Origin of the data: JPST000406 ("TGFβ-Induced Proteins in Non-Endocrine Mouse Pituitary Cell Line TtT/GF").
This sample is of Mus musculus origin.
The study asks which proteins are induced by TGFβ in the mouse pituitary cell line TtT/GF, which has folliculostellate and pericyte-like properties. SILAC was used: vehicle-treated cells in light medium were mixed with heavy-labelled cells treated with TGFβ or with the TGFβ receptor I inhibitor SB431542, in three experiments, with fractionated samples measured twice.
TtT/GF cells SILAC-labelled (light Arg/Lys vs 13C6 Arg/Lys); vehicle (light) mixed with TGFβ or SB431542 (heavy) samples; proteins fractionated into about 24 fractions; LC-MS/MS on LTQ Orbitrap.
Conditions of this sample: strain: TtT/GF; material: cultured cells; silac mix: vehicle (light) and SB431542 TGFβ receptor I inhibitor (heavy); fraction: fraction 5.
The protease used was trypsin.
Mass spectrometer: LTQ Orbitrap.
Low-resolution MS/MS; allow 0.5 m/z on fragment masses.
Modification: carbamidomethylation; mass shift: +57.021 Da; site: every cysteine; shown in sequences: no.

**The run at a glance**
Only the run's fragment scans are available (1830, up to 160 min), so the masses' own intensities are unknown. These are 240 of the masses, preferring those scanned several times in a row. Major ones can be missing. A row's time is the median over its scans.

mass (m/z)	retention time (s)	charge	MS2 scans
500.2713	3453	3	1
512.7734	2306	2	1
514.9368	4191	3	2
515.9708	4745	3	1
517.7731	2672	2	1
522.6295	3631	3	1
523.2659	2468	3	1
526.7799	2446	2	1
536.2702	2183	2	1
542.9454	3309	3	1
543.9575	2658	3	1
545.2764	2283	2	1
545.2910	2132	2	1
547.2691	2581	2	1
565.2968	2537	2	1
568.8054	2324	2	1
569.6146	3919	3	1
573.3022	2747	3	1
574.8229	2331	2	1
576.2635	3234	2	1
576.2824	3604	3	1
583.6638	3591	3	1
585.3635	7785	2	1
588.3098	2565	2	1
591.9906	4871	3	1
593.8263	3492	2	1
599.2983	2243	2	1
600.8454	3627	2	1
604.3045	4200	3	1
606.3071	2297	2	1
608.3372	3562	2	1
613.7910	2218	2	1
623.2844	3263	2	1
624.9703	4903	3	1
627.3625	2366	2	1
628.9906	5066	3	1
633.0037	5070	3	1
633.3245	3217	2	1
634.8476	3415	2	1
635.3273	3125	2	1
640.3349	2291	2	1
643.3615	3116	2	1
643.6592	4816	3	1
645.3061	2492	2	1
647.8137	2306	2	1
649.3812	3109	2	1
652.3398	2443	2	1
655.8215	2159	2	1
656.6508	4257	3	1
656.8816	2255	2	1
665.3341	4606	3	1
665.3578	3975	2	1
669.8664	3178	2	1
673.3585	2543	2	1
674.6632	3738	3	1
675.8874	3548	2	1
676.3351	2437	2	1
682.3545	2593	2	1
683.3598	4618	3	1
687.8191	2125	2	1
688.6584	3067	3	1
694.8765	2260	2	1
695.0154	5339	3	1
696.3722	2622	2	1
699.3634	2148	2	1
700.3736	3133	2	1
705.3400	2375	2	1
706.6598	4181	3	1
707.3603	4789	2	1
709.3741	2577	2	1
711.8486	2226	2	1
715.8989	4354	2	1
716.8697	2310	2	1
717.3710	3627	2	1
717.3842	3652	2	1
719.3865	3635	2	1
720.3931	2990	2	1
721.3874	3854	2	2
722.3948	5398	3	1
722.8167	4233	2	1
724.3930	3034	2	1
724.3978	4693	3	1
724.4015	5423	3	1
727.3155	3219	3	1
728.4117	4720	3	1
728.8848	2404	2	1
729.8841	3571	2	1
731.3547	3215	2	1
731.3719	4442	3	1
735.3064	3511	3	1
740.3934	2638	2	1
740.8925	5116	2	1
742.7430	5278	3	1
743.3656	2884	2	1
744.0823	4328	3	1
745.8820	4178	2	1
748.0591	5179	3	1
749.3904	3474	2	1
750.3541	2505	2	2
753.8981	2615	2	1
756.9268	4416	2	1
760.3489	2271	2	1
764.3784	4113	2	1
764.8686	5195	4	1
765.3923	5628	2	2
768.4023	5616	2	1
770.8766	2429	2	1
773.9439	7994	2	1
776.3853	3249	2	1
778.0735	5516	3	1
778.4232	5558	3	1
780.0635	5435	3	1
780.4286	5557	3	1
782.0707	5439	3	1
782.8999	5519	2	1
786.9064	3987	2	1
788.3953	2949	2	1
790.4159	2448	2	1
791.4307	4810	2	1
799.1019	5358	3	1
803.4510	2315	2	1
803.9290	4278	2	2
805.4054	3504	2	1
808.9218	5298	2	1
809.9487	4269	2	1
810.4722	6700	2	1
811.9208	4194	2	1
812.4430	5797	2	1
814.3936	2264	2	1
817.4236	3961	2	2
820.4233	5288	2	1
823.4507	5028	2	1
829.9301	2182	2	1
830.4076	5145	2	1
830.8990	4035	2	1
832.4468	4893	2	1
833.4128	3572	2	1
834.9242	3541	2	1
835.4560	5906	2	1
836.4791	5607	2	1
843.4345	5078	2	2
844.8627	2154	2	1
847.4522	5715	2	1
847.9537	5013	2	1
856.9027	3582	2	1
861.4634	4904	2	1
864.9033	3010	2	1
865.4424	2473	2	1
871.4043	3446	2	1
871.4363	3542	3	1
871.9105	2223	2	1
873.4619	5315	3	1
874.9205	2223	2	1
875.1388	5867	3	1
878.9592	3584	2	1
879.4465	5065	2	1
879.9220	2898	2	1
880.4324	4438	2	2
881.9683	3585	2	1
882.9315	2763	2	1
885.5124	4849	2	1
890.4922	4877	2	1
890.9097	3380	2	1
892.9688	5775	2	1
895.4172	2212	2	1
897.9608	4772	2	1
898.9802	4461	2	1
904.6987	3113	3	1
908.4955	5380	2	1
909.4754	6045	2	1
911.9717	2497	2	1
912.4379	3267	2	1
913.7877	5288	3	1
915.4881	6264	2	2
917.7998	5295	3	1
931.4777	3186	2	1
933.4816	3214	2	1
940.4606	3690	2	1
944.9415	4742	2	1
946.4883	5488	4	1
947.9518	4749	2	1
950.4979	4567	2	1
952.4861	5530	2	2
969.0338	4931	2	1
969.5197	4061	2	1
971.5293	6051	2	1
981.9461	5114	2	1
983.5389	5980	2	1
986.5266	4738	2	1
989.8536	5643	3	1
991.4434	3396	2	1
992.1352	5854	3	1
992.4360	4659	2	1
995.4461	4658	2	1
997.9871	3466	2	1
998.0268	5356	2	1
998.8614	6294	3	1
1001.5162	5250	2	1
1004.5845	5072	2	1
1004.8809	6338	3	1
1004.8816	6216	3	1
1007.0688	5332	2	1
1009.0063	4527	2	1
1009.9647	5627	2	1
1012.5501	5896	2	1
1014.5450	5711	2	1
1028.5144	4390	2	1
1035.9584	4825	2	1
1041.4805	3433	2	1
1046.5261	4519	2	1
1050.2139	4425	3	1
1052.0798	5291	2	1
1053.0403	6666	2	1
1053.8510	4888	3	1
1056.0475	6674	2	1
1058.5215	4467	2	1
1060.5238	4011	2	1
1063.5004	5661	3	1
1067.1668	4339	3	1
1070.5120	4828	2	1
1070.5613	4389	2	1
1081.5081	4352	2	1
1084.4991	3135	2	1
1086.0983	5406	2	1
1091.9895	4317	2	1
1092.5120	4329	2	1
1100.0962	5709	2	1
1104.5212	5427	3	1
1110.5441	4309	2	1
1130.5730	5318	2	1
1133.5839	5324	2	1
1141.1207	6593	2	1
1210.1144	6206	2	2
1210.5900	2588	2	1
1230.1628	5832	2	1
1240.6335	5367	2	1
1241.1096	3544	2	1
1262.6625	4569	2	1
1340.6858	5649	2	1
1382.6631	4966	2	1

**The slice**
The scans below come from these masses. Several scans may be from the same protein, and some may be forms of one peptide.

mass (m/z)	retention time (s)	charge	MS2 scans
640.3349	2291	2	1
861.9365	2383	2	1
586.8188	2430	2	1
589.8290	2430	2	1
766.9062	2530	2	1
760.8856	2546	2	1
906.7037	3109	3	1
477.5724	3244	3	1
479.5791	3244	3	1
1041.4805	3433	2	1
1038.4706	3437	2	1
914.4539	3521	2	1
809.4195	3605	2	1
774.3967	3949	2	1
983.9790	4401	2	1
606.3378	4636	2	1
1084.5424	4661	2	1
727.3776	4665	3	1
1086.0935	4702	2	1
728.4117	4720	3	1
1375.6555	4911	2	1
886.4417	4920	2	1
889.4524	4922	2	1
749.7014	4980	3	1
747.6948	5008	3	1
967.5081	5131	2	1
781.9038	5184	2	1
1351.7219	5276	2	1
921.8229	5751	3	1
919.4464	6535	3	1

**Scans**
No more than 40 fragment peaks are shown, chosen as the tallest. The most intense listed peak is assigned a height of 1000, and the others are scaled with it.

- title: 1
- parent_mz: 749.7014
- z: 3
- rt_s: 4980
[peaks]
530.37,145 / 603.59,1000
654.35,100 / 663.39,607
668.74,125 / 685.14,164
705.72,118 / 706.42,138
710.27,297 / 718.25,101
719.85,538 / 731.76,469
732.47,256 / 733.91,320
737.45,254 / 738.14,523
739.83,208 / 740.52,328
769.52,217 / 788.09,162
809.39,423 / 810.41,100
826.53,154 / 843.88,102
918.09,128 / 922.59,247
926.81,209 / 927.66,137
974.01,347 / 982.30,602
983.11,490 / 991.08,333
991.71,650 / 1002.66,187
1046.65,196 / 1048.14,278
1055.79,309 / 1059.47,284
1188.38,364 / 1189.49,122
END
Labelled peaks:
mz,ion
530.37,y9^2 or b9^2
654.35,b11-H2O^2
663.39,b11^2
668.74,y11^2
710.27,y6
719.85,b12^2
733.91,y12^2
769.52,b13^2
809.39,y7
810.41,y7 iso1
826.53,b14^2
926.81,b16^2 or y16^2
991.08,y17^2
991.71,b17^2
1048.14,b18^2
1055.79,y18^2
1059.47,y9
1188.38,b10
1189.49,b10 iso1
Sequence: HEQGSIEMFEHLVNSNELK(+6)
Assignment confidence: 0.99

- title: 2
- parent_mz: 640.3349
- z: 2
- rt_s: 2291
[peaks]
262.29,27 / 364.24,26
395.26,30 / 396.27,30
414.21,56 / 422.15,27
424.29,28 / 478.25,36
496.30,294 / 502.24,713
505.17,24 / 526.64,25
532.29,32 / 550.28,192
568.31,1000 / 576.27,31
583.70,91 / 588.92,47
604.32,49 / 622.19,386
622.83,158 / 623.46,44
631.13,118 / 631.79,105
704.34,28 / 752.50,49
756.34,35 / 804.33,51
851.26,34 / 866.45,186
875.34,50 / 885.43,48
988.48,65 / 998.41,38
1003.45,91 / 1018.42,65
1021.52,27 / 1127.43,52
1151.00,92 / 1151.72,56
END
Labelled peaks:
mz,ion
395.26,y3
396.27,b3-H2O
414.21,b3
502.24,y8^2
583.70,y9^2
623.46,y5
631.13,precursor-H2O^2
752.50,y6
756.34,b6
866.45,y7
885.43,b7
998.41,b8
1003.45,y8
1127.43,b9
Sequence: LYHNEVEIEK(+6)
Assignment confidence: 0.99

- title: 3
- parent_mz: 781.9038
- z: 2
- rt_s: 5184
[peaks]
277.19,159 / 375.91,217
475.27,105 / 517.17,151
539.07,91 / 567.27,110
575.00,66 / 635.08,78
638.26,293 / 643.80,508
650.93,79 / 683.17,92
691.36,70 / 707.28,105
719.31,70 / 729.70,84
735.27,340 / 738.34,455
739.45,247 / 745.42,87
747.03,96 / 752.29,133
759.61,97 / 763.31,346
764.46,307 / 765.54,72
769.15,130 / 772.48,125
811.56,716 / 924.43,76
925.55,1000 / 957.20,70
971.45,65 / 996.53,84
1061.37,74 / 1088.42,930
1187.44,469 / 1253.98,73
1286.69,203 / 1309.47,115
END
Labelled peaks:
mz,ion
277.19,b2
375.91,b3
475.27,b4
567.27,y4
635.08,y10-H2O^2
638.26,b5
643.80,y10^2
691.36,y11-H2O^2
735.27,b6-NH3
752.29,b6
811.56,y6
925.55,y7
996.53,b8
1088.42,y8
1187.44,y9
1286.69,y10
Sequence: YLVVYNPFEQER(+6)
Assignment confidence: 0.99

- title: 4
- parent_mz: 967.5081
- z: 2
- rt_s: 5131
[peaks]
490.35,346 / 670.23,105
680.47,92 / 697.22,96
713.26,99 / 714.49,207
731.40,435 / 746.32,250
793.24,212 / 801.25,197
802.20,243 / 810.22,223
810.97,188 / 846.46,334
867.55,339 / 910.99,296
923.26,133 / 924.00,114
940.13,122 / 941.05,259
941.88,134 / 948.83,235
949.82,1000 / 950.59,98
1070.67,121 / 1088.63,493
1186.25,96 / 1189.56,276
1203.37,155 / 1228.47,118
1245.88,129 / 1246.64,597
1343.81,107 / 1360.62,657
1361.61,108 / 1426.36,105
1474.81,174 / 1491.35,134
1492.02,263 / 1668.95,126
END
Labelled peaks:
mz,ion
490.35,y4
670.23,b6-H2O
714.49,y6-NH3
731.40,y6
746.32,y13^2
846.46,y7 or b8
867.55,y15^2
910.99,y16^2
1070.67,y9-H2O or b10-H2O
1088.63,y9
1189.56,y10
1203.37,b11
1246.64,y11
1360.62,y12
1361.61,y12 iso1
1668.95,b15
Sequence: ISIEMNGTLEDQLSHLK(+6)
Assignment confidence: 0.99

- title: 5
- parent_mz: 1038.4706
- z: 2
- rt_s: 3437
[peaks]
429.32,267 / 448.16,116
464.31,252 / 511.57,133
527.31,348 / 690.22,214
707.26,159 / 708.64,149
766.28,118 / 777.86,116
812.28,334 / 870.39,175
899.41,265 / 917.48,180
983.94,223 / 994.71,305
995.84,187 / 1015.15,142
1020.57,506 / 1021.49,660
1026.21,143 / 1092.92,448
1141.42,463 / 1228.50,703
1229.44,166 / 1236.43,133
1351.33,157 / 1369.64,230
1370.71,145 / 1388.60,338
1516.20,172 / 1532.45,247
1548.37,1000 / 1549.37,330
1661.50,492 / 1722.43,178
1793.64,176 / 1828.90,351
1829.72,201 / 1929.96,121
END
Labelled peaks:
mz,ion
464.31,y4
690.22,y6-NH3
707.26,y6
870.39,y7
917.48,b8-H2O
1141.42,y10
1228.50,y11
1229.44,y11 iso1
1369.64,b12
1370.71,b12 iso1
1388.60,y12
1548.37,y13
1549.37,y13 iso1
1661.50,y14
1828.90,b16
1829.72,b16 iso1
1929.96,b17
Sequence: TTIVICCSPSSYNESETK
Assignment confidence: 0.99

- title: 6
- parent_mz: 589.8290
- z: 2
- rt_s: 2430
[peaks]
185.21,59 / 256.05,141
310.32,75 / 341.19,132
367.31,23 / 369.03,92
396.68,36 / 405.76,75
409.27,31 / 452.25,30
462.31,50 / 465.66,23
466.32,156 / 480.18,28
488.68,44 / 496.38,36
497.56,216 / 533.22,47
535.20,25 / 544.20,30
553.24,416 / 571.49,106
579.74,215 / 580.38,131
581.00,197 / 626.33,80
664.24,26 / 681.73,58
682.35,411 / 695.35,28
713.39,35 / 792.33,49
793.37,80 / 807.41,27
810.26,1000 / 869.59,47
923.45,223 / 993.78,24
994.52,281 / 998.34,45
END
Labelled peaks:
mz,ion
185.21,b2
256.05,b3
310.32,y2
341.19,a4
369.03,b4
405.76,y7^2
409.27,y3
462.31,y8^2
466.32,y4
480.18,b5-NH3
497.56,y9^2 or b5
533.22,y10^2
535.20,y5-H2O
553.24,y5
581.00,precursor-H2O^2
626.33,b6
664.24,y6-H2O
682.35,y6
695.35,b7-H2O
713.39,b7
792.33,y7-H2O
793.37,y7-NH3
810.26,y7
869.59,b9
923.45,y8
994.52,y9
998.34,b10
Sequence: LAAIQESGVER(+6)
Assignment confidence: 0.99

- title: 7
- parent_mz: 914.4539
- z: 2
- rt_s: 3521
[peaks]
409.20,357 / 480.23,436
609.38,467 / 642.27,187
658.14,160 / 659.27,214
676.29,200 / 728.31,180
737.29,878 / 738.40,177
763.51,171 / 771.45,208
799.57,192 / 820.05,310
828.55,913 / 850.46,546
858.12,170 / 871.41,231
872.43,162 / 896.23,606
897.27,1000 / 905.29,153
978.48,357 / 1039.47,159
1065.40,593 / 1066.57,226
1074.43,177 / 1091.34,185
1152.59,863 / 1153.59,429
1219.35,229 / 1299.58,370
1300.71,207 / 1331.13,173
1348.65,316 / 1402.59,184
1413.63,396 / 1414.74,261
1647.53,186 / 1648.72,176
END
Labelled peaks:
mz,ion
409.20,y3
480.23,y4
609.38,y5
658.14,b6-H2O
659.27,b6-NH3
676.29,b6
737.29,y6
738.40,y6 iso1
771.45,y13^2
828.55,y14^2
850.46,y7
905.29,precursor-H2O^2
978.48,y8
1065.40,y9
1066.57,y9 iso1
1074.43,b10-NH3
1091.34,b10
1152.59,y10
1153.59,y10 iso1
1299.58,y11
1300.71,y11 iso1
1348.65,b12
1402.59,b13-NH3
1413.63,y12
1414.74,y12 iso1
Sequence: TANQNFSSQLQEAEVR(+6)
Assignment confidence: 0.99

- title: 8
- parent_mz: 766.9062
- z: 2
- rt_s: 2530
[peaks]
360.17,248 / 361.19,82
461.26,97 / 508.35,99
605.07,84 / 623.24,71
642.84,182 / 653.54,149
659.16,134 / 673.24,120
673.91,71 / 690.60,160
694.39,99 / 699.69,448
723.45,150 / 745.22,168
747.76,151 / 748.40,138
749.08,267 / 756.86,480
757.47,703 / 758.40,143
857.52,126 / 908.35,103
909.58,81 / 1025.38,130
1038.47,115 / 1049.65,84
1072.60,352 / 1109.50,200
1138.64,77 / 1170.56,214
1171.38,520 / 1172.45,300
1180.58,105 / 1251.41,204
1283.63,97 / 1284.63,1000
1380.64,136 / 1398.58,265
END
Labelled peaks:
mz,ion
461.26,b4
508.35,y4
642.84,y11^2
659.16,b6-NH3
694.39,y6
699.69,y12^2
757.47,precursor-H2O^2
857.52,y7
1025.38,b9
1072.60,y9
1138.64,b10
1170.56,y10-NH3
1251.41,b11
1284.63,y11
1380.64,b12
1398.58,y12
Sequence: K(+6)NPDSQYGELIEK(+6)
Assignment confidence: 0.99

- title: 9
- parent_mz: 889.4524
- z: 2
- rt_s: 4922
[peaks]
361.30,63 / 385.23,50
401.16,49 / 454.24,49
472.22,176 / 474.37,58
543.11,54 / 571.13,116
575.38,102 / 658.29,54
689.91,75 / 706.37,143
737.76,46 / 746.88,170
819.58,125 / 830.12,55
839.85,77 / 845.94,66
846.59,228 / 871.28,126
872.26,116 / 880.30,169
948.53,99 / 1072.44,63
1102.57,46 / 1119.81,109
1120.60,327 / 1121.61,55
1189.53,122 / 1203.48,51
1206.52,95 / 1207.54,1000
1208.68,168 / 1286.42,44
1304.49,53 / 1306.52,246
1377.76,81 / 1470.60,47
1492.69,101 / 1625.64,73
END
Labelled peaks:
mz,ion
361.30,y3
401.16,b3
454.24,b4-H2O
472.22,b4
474.37,y4
571.13,b5
575.38,y5
658.29,b6
706.37,y6
737.76,y14-H2O^2
746.88,y14^2
819.58,y7
839.85,y15^2
880.30,precursor-H2O^2
948.53,y8
1072.44,b10
1102.57,y10-H2O
1120.60,y10
1121.61,y10 iso1
1189.53,y11-H2O
1203.48,b11
1207.54,y11
1208.68,y11 iso1
1286.42,b12-H2O
1304.49,b12
1306.52,y12
1377.76,y13
1470.60,b14-H2O
1492.69,y14
1625.64,b15
Sequence: VWDAVSGDELMTLAHK(+6)
Assignment confidence: 0.99

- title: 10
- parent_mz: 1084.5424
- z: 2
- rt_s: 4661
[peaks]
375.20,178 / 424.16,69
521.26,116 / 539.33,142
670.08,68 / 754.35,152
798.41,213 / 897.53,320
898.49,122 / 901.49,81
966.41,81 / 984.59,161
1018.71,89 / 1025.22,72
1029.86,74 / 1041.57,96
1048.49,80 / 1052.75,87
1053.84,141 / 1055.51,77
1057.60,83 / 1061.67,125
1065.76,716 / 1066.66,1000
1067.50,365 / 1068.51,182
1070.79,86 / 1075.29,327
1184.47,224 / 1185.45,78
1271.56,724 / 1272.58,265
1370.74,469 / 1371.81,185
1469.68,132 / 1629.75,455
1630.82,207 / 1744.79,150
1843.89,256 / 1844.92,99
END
Labelled peaks:
mz,ion
375.20,y3
424.16,b4
521.26,b5-H2O
539.33,b5
754.35,y6
798.41,b7
897.53,b8
898.49,b8 iso1
901.49,y7
966.41,b9-H2O
984.59,b9
1055.51,a10
1066.66,b10-NH3
1067.50,b10-NH3 iso1
1075.29,precursor-H2O^2
1184.47,y10
1185.45,y10 iso1
1271.56,y11
1272.58,y11 iso1
1370.74,y12
1371.81,y12 iso1
1469.68,y13
1629.75,y14
1630.82,y14 iso1
1744.79,y15
1843.89,y16
1844.92,y16 iso1
Sequence: KPVVDCVVSVPSFYTDAER
Assignment confidence: 0.99

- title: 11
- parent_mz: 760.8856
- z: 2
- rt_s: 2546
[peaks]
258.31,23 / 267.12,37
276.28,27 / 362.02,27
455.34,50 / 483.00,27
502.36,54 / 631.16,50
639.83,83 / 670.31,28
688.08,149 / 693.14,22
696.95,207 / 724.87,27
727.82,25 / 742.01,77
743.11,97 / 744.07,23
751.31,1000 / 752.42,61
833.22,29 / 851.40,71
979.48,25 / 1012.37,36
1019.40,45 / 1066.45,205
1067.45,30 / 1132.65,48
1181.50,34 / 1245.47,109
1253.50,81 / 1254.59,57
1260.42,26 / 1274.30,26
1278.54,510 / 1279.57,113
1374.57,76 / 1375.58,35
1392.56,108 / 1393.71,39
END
Labelled peaks:
mz,ion
276.28,y2
455.34,b4
502.36,y4
631.16,y5
639.83,y11^2
696.95,y12^2
851.40,y7
979.48,y8
1019.40,b9
1066.45,y9
1067.45,y9 iso1
1132.65,b10
1181.50,y10
1245.47,b11
1260.42,y11-H2O
1278.54,y11
1279.57,y11 iso1
1392.56,y12
1393.71,y12 iso1
Sequence: KNPDSQYGELIEK
Assignment confidence: 0.99

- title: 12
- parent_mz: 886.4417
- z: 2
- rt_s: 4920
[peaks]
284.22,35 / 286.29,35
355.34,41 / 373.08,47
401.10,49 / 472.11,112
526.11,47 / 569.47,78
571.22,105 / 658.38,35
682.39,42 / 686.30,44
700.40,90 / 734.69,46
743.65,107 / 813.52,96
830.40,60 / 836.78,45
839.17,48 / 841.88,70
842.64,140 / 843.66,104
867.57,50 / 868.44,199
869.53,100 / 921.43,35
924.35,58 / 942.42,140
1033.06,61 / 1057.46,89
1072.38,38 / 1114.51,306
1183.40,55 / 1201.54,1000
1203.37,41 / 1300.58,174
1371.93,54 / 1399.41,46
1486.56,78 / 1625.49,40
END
Compared with scan 9, this peptide measures about 6.02 Da lighter. Recurring here: that scan's b3, b4, b5, b6, b10 and b11. Moved by the same mass: scan 9's y3 to 355.34, y5 to 569.47, y6 to 700.40, y8 to 942.42, y10 to 1114.51.
Labelled peaks:
mz,ion
284.22,y2
286.29,b2
355.34,y3
373.08,a3
401.10,b3
472.11,b4
569.47,y5
571.22,b5
658.38,b6
682.39,y6-H2O
686.30,y13^2
700.40,y6
743.65,y14^2
813.52,y7 or b15^2
830.40,b8
836.78,y15^2
924.35,y8-H2O
942.42,y8
1057.46,y9
1072.38,b10
1114.51,y10
1183.40,y11-H2O
1201.54,y11
1203.37,b11
1300.58,y12
1486.56,y14
Sequence: VWDAVSGDELMTLAHK
Assignment confidence: 0.99

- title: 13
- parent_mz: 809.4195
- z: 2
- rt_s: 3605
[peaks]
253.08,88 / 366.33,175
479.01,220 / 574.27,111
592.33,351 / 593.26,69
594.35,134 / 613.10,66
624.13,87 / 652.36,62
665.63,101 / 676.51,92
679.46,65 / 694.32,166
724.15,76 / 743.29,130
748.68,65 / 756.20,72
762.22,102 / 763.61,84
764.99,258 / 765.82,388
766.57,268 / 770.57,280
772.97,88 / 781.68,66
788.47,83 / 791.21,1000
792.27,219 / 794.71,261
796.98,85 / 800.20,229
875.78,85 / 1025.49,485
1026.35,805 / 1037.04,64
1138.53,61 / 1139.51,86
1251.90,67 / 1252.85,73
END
Labelled peaks:
mz,ion
253.08,b2
366.33,b3
479.01,b4
574.27,b5-H2O
592.33,b5
593.26,b5 iso1
743.29,y6
770.57,b7-H2O
788.47,b7
800.20,precursor-H2O^2
1026.35,y9
1139.51,y10
1252.85,y11
Sequence: DHLLIPVSNSEMEK(+6)
Assignment confidence: 0.90

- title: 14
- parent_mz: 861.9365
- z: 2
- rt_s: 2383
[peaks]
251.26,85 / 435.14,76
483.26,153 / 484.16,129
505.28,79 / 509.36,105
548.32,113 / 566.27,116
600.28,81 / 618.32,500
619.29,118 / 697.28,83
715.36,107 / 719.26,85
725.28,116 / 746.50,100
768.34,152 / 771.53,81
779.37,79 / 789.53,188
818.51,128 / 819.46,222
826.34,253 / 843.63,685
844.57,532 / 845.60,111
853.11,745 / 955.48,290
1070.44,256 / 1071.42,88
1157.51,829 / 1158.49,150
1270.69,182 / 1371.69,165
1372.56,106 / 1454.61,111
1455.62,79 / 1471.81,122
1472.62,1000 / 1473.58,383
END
Labelled peaks:
mz,ion
251.26,b2
435.14,b4-H2O
509.36,y4
548.32,b5-H2O
566.27,b5
725.28,y6
768.34,b7
826.34,y7
853.11,precursor-H2O^2
955.48,y8
1070.44,y9
1071.42,y9 iso1
1157.51,y10
1158.49,y10 iso1
1270.69,y11
1371.69,y12
1372.56,y12 iso1
1454.61,y13-H2O
1472.62,y13
1473.58,y13 iso1
Sequence: HITTISDETSEQVTR(+6)
Assignment confidence: 0.99

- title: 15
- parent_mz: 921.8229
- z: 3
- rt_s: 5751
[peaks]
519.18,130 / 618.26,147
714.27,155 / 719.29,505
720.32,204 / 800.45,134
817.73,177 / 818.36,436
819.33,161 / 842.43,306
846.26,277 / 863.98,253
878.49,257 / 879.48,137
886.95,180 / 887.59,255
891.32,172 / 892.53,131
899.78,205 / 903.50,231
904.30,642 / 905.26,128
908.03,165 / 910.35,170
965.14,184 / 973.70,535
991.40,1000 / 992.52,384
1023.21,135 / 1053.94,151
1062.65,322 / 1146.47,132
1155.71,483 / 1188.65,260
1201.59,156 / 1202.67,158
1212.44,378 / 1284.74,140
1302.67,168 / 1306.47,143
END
Labelled peaks:
mz,ion
519.18,y4
618.26,y5
719.29,y6
720.32,y6 iso1
800.45,y7-H2O
818.36,y7
819.33,y7 iso1
846.26,y22^3
886.95,y15^2
908.03,b16-H2O^2
973.70,b17^2
991.40,b9
992.52,b9 iso1
1023.21,b18^2
1062.65,y18^2
1146.47,y20-H2O^2
1155.71,y20^2
1188.65,y10
1201.59,b11
1212.44,y21^2
1302.67,b12
1306.47,b23^2
Sequence: NLLLGEHDVPLTCIEQIVTVNDHK(+6)
Assignment confidence: 0.99

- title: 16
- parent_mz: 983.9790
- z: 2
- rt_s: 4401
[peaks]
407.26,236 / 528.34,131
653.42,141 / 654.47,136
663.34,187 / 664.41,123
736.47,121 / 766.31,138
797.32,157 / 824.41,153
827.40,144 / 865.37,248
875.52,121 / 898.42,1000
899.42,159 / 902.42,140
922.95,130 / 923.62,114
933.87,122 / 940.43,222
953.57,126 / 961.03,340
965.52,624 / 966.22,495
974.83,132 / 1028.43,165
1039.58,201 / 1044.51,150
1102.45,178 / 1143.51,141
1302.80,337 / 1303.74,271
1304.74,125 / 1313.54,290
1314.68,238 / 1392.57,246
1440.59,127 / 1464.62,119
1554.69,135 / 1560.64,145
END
Labelled peaks:
mz,ion
407.26,y3
653.42,y5
865.37,y7
902.42,y16^2
974.83,precursor-H2O^2
1028.43,y8
1102.45,b10
1314.68,b12
1392.57,y12
1560.64,b14
Sequence: YIANLGHGLYPDMDPER(+6)
Assignment confidence: 0.75

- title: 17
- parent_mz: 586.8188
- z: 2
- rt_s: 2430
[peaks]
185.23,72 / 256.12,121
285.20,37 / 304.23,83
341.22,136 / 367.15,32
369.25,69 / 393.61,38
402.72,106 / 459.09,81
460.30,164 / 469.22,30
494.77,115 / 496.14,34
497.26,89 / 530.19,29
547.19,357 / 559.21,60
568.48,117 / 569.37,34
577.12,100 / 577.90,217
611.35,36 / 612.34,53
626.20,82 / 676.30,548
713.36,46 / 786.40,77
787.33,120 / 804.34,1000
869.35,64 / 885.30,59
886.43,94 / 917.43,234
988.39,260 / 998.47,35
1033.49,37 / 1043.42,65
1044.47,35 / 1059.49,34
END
Against scan 6, this peptide measures about 6.02 Da lighter. Shared peaks include scan 6's b2, b3, b4, b6, b7, b9 and b10. Shifted by that mass: scan 6's y2 to 304.23, y4 to 460.30, y5 to 547.19, y6 to 676.30, y7 to 804.34.
Labelled peaks:
mz,ion
185.23,b2
256.12,b3
304.23,y2
341.22,a4
369.25,b4
402.72,y7^2
459.09,y8^2
460.30,y4
469.22,a5
494.77,y9^2
497.26,b5
547.19,y5
577.90,precursor-H2O^2
626.20,b6
676.30,y6
713.36,b7
786.40,y7-H2O
787.33,y7-NH3
804.34,y7
869.35,b9
917.43,y8
988.39,y9
998.47,b10
1059.49,y10
Sequence: LAAIQESGVER
Assignment confidence: 0.99

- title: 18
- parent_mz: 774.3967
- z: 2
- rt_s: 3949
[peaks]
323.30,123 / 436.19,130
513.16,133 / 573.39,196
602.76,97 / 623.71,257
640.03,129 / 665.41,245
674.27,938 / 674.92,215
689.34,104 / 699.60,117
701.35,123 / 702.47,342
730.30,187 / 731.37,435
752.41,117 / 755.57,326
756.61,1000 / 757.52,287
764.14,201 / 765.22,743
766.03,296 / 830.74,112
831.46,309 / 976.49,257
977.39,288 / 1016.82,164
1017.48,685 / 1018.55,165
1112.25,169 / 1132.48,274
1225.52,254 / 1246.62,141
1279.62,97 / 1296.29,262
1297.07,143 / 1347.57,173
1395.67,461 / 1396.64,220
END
Labelled peaks:
mz,ion
323.30,y3
436.19,y4
513.16,b5-H2O
573.39,y5
623.71,y10^2
665.41,y11-H2O^2
674.27,y11^2
689.34,a6 or b12-H2O^2
702.47,y6
731.37,y12^2
765.22,precursor-H2O^2
831.46,y7
1017.48,y8
1018.55,y8 iso1
1112.25,b9
1132.48,y9
1225.52,b10
1246.62,y10
1279.62,b11-NH3
1347.57,y11
1395.67,b12
1396.64,b12 iso1
Sequence: SLTNDWEEHLAVK(+6)
Assignment confidence: 0.99

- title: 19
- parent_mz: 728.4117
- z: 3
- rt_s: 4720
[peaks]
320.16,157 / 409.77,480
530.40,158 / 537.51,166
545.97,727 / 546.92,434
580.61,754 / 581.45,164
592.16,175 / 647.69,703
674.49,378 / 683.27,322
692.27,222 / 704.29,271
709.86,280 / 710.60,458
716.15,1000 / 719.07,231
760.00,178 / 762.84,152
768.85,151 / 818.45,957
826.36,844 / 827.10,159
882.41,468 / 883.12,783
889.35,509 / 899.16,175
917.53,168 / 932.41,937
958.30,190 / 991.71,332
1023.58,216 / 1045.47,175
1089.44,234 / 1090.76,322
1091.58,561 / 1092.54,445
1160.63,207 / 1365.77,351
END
Labelled peaks:
mz,ion
320.16,b3
409.77,y7^2
580.61,y11^2
592.16,y5
647.69,b12^2 or y12^2
674.49,b13-H2O^2 or y19^3
683.27,b13^2
704.29,y13^2 or y6-NH3
760.00,y14-H2O^2
768.85,y14^2
818.45,y7
826.36,y15^2
883.12,y16^2
889.35,y8 or b8
932.41,y17^2
1023.58,b9
1045.47,y10-H2O
1160.63,y11
1365.77,b13
Sequence: YGVVLDEIK(+6)PSSAPELQAVR(+6)
Assignment confidence: 0.90

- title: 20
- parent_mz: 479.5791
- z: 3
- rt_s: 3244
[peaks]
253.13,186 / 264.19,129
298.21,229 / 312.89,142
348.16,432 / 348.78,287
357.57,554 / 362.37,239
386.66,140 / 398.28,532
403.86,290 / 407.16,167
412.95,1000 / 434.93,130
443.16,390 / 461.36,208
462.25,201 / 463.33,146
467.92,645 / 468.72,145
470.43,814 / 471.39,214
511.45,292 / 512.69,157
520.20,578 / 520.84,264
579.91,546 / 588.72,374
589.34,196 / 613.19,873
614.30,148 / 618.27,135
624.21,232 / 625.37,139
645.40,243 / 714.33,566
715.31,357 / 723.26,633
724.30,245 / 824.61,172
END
Labelled peaks:
mz,ion
312.89,b5^2
357.57,y6^2
362.37,b6^2
398.28,b3
403.86,b7-H2O^2
407.16,y7^2
412.95,y3 or b7^2
520.20,y9^2
588.72,y10^2
613.19,y5
614.30,y5 iso1
624.21,b5
645.40,y11^2
714.33,y6
723.26,b6
724.30,b6 iso1
Sequence: FLHPEVTEAMEK(+6)
Assignment confidence: 0.99

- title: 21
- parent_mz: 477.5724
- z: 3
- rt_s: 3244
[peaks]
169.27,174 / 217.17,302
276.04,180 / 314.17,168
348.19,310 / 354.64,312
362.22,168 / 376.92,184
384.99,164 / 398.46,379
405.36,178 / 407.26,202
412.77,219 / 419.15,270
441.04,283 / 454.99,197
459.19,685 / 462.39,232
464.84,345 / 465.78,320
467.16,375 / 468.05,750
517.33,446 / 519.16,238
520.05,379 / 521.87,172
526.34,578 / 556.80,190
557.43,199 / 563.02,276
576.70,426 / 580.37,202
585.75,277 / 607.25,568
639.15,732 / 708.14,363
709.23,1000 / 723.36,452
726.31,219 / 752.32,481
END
Relative to scan 20, this peptide measures about 6.02 Da lighter. The peaks in common include scan 20's b6 and b6^2. Moved by the same mass, divided by the ion's charge: scan 20's y5 to 607.25, y6 to 708.14, y6^2 to 354.64, y9^2 to 517.33, y10^2 to 585.75.
Labelled peaks:
mz,ion
276.04,y2
354.64,y6^2
362.22,b6^2
407.26,y3
412.77,b7^2
517.33,y9^2
585.75,y10^2
607.25,y5
708.14,y6
723.36,b6
Sequence: FLHPEVTEAMEK
Assignment confidence: 0.99

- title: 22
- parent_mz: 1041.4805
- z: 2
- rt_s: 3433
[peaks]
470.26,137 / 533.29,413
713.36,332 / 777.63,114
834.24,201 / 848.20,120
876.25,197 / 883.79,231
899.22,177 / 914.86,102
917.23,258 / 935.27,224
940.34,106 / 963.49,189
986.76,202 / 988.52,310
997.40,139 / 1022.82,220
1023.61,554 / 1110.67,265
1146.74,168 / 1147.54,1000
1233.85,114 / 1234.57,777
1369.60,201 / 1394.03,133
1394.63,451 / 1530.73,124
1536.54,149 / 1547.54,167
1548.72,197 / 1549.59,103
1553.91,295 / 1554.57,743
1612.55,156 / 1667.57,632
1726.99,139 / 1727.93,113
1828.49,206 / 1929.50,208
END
Relative to scan 5, this peptide measures about 6.02 Da heavier. Recurring here: that scan's b12. Moved by the same mass: scan 5's y4 to 470.26, y6 to 713.36, y7 to 876.25, y10 to 1147.54, y11 to 1234.57.
Labelled peaks:
mz,ion
470.26,y4
713.36,y6
834.24,y14^2
848.20,b7
876.25,y7
883.79,y15^2
917.23,b8-H2O
935.27,b8
940.34,y16^2
963.49,y8
1147.54,y10
1234.57,y11
1369.60,b12
1394.63,y12
1536.54,y13-H2O
1554.57,y13
1612.55,b14
1667.57,y14
Sequence: TTIVICCSPSSYNESETK(+6)
Assignment confidence: 0.99

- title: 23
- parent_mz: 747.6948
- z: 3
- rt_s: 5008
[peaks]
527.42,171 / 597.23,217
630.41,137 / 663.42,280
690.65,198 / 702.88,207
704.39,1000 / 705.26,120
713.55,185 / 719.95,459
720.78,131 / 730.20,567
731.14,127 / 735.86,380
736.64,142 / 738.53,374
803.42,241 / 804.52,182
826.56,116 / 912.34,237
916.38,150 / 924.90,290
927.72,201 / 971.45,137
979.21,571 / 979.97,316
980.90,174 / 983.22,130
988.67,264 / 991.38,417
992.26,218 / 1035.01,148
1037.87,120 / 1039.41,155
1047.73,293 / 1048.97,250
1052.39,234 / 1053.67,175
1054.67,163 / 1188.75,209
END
Compared with scan 1, the neutral mass is about 6.02 Da lighter. Recurring here: scan 1's b11^2, b12^2, b14^2 and b17^2. Moved by the same mass, divided by the ion's charge: scan 1's y6 to 704.39, y7 to 803.42, y9 to 1053.67, y18^2 to 1052.39.
Labelled peaks:
mz,ion
527.42,y9^2
663.42,b11^2
704.39,y6
705.26,y6 iso1
719.95,b12^2
803.42,y7
826.56,b14^2
912.34,b8
916.38,y8
979.21,y17-H2O^2
991.38,b17^2
1052.39,y18^2
1053.67,y9
Sequence: HEQGSIEMFEHLVNSNELK
Assignment confidence: 0.99

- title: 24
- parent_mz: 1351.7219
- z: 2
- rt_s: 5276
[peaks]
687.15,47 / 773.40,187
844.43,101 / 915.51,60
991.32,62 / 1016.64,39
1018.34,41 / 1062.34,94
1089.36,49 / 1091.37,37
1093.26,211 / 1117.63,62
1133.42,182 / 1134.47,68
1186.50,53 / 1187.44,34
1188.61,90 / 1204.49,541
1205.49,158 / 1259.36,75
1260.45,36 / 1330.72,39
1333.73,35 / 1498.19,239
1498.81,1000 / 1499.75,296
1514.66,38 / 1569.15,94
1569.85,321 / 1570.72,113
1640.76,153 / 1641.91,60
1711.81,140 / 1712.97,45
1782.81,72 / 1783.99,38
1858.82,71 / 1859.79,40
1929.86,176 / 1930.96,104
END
Labelled peaks:
mz,ion
773.40,y9 or b8
844.43,y10
915.51,y11
991.32,b10
1016.64,y12
1062.34,b11
1093.26,y26^2
1117.63,y13
1133.42,b12
1134.47,b12 iso1
1186.50,b13-H2O
1187.44,b13-H2O iso1
1188.61,y14
1204.49,b13
1205.49,b13 iso1
1330.72,y16
1498.81,y18
1499.75,y18 iso1
1514.66,b17
1569.85,y19
1570.72,y19 iso1
1640.76,y20
1641.91,y20 iso1
1711.81,y21
1712.97,y21 iso1
1782.81,y22
1783.99,y22 iso1
1858.82,b21
1859.79,b21 iso1
1929.86,y23 or b22
Sequence: AFLADPSAFAAAAPAAAATTAAPAAAAAPAK(+6)
Assignment confidence: 0.99

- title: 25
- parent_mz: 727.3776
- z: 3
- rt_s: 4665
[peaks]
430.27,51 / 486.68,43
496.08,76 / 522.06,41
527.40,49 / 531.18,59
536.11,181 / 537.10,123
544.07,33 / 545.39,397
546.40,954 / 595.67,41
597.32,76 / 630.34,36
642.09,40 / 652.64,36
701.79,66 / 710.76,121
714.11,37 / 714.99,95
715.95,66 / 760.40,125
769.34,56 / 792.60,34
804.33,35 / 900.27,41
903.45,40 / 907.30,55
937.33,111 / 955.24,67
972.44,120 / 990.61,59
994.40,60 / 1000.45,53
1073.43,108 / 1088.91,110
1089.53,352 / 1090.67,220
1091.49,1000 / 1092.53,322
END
Labelled peaks:
mz,ion
430.27,b4
527.40,b5-H2O
545.39,b5 or b10^2
546.40,y9^2
597.32,y5
710.76,b13^2
760.40,y6
792.60,b14^2
804.33,b7
903.45,b8
907.30,y7
972.44,b9-H2O
990.61,b9
994.40,y8
1000.45,b18^2
1073.43,y9-H2O
1089.53,b10
1090.67,b10 iso1
1091.49,y9
1092.53,y9 iso1
Sequence: K(+6)PVVDCVVSVPSFYTDAER(+6)
Assignment confidence: 0.99

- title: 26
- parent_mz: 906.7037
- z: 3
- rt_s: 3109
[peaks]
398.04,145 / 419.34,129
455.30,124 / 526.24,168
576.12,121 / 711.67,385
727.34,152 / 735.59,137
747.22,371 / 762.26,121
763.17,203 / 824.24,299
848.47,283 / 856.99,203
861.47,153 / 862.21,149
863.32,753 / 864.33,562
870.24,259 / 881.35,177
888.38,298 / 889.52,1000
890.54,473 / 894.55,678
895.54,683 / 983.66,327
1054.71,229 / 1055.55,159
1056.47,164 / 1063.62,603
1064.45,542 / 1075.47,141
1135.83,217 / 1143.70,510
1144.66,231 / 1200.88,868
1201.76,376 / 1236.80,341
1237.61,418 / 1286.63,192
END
Labelled peaks:
mz,ion
576.12,b5-NH3
711.67,y11^2
747.22,y12^2
848.47,y6
861.47,y14^2
983.66,y16^2
1063.62,y17^2
1075.47,y8
1143.70,y18^2
1200.88,y19^2
Sequence: CSANCCEDTQASMQQVHQCIER(+6)
Assignment confidence: 0.90

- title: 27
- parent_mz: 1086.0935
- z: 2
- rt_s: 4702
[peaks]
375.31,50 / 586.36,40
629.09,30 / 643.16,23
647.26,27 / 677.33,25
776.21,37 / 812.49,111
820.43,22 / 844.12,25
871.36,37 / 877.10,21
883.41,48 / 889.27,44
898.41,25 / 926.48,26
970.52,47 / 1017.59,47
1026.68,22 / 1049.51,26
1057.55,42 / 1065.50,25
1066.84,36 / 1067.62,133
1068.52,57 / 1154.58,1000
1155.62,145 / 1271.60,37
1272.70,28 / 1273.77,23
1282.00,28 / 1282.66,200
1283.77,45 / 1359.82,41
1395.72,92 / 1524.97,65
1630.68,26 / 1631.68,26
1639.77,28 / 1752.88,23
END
Compared with scan 19, the neutral mass is about 12.04 Da lighter. Shifted by that mass, divided by the ion's charge: that scan's y15^2 to 820.43, y16^2 to 877.10, y17^2 to 926.48.
Labelled peaks:
mz,ion
586.36,y5
647.26,b6
776.21,b7
812.49,y7
820.43,y15^2
871.36,b8-H2O
877.10,y16^2
883.41,y8
889.27,b8
926.48,y17^2
970.52,y9
1017.59,b9
1057.55,y10
1154.58,y11
1155.62,y11 iso1
1271.60,b12-NH3
1272.70,b12-NH3 iso1
1282.66,y12
1283.77,y12 iso1
1359.82,b13
1395.72,y13
1524.97,y14
1639.77,y15
1752.88,y16
Sequence: YGVVLDEIKPSSAPELQAVR
Assignment confidence: 0.99

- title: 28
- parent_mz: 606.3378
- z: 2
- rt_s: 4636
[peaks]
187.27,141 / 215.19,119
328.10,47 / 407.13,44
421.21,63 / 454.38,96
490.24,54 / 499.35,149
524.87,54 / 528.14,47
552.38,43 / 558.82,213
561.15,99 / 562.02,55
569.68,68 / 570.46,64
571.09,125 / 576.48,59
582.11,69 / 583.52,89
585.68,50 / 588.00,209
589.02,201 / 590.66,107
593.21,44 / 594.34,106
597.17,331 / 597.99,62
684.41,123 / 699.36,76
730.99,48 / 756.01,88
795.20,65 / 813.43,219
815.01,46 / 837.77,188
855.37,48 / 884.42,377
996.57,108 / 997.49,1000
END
Labelled peaks:
mz,ion
187.27,a2
215.19,b2
328.10,b3
454.38,y4
499.35,y9^2
528.14,b5
583.52,y5
597.17,precursor-H2O^2
684.41,y6
813.43,y7
884.42,y8
997.49,y9
Sequence: TILAETEGMLK(+6)
Assignment confidence: 0.99

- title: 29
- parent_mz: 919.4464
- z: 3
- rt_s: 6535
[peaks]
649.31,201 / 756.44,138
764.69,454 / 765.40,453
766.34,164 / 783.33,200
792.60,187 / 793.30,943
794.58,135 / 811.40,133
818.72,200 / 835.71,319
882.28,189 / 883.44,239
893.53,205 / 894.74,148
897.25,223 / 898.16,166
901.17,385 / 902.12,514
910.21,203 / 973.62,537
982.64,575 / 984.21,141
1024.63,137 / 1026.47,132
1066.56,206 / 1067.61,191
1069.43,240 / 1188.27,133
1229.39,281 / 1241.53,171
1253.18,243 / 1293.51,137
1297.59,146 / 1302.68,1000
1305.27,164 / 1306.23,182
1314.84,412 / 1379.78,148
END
Labelled peaks:
mz,ion
764.69,b14^2
793.30,y7
973.62,b17-H2O^2
982.64,b17^2
1066.56,b19^2
1069.43,y9
1229.39,y10
1241.53,b11
1253.18,b22^2
1293.51,b23-H2O^2
1302.68,b23^2
Sequence: AYHEQLSVAEITNACFEPANQMVK(+6)
Assignment confidence: 0.90

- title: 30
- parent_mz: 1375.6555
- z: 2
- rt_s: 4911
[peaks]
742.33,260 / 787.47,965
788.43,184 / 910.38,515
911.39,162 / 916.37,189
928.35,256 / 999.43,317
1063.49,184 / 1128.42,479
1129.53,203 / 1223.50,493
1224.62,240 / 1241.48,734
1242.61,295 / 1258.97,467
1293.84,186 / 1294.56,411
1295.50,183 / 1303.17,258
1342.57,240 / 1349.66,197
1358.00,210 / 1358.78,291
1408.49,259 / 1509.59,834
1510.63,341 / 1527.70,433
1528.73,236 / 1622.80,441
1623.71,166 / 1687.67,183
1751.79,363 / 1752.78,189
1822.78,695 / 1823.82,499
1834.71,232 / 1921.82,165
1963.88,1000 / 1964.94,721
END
Compared with scan 29, the neutral mass is about 6.02 Da lighter. The peaks in common include scan 29's b11. Shifted by that mass: that scan's y7 to 787.47, y9 to 1063.49, y10 to 1223.50.
Labelled peaks:
mz,ion
742.33,b6
787.47,y7
788.43,y7 iso1
910.38,b8-H2O
916.37,y8
928.35,b8
999.43,b9
1063.49,y9
1128.42,b10
1129.53,b10 iso1
1223.50,y10
1241.48,b11
1242.61,b11 iso1
1258.97,y22^2
1294.56,y11
1295.50,y11 iso1
1342.57,b12
1408.49,y12
1509.59,y13
1510.63,y13 iso1
1527.70,b14
1528.73,b14 iso1
1622.80,y14
1623.71,y14 iso1
1687.67,b15
1751.79,y15
1752.78,y15 iso1
1822.78,y16
1823.82,y16 iso1
1834.71,b16
1921.82,y17
1963.88,b17
1964.94,b17 iso1
Sequence: AYHEQLSVAEITNACFEPANQMVK
Assignment confidence: 0.99

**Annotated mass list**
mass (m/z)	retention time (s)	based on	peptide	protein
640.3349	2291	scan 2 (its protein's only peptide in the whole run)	LYHNEVEIEK(+6)	Smc1a (rests on one peptide)
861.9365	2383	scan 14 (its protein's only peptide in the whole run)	HITTISDETSEQVTR(+6)	Gabpa (rests on one peptide)
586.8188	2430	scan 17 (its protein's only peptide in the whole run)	LAAIQESGVER	Psmb6 (rests on one peptide)
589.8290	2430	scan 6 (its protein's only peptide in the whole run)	LAAIQESGVER(+6)	Psmb6 (rests on one peptide)
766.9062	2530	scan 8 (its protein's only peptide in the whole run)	K(+6)NPDSQYGELIEK(+6)	Cmpk1 (rests on one peptide)
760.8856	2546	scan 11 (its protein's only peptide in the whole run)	KNPDSQYGELIEK	Cmpk1 (rests on one peptide)
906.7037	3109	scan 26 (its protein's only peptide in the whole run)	CSANCCEDTQASMQQVHQCIER(+6)	Fam136a (rests on one peptide)
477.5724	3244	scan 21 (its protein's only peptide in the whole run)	FLHPEVTEAMEK	Ubl4a (rests on one peptide)
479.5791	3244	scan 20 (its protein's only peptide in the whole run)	FLHPEVTEAMEK(+6)	Ubl4a (rests on one peptide)
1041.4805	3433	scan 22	TTIVICCSPSSYNESETK(+6)	Kif5b
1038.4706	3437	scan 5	TTIVICCSPSSYNESETK	Kif5b
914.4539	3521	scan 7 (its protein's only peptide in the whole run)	TANQNFSSQLQEAEVR(+6)	Dmpk (rests on one peptide)
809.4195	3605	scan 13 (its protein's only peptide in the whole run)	DHLLIPVSNSEMEK(+6)	Ddah1 (rests on one peptide)
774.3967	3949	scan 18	SLTNDWEEHLAVK(+6)	Hsp90aa1
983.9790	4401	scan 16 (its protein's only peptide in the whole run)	YIANLGHGLYPDMDPER(+6) (uncertain)	Urod, if the peptide is right (rests on one peptide)
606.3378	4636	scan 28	TILAETEGMLK(+6)	Rrbp1
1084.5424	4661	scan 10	KPVVDCVVSVPSFYTDAER	Hspa4
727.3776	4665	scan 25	K(+6)PVVDCVVSVPSFYTDAER(+6)	Hspa4
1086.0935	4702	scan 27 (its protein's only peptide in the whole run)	YGVVLDEIKPSSAPELQAVR	Cope (rests on one peptide)
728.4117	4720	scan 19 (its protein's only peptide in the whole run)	YGVVLDEIK(+6)PSSAPELQAVR(+6)	Cope (rests on one peptide)
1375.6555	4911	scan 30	AYHEQLSVAEITNACFEPANQMVK	Tuba1a (or a close relative)
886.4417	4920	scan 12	VWDAVSGDELMTLAHK	Strap
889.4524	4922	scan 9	VWDAVSGDELMTLAHK(+6)	Strap
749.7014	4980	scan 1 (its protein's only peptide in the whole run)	HEQGSIEMFEHLVNSNELK(+6)	Samhd1 (rests on one peptide)
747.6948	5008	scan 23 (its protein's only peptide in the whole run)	HEQGSIEMFEHLVNSNELK	Samhd1 (rests on one peptide)
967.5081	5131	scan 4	ISIEMNGTLEDQLSHLK(+6)	Actn4
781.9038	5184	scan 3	YLVVYNPFEQER(+6)	Man2a1
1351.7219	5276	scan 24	AFLADPSAFAAAAPAAAATTAAPAAAAAPAK(+6)	Rplp0
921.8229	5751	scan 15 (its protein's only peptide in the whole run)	NLLLGEHDVPLTCIEQIVTVNDHK(+6)	Mtmr10 (rests on one peptide)
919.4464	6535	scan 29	AYHEQLSVAEITNACFEPANQMVK(+6)	Tuba1a (or a close relative)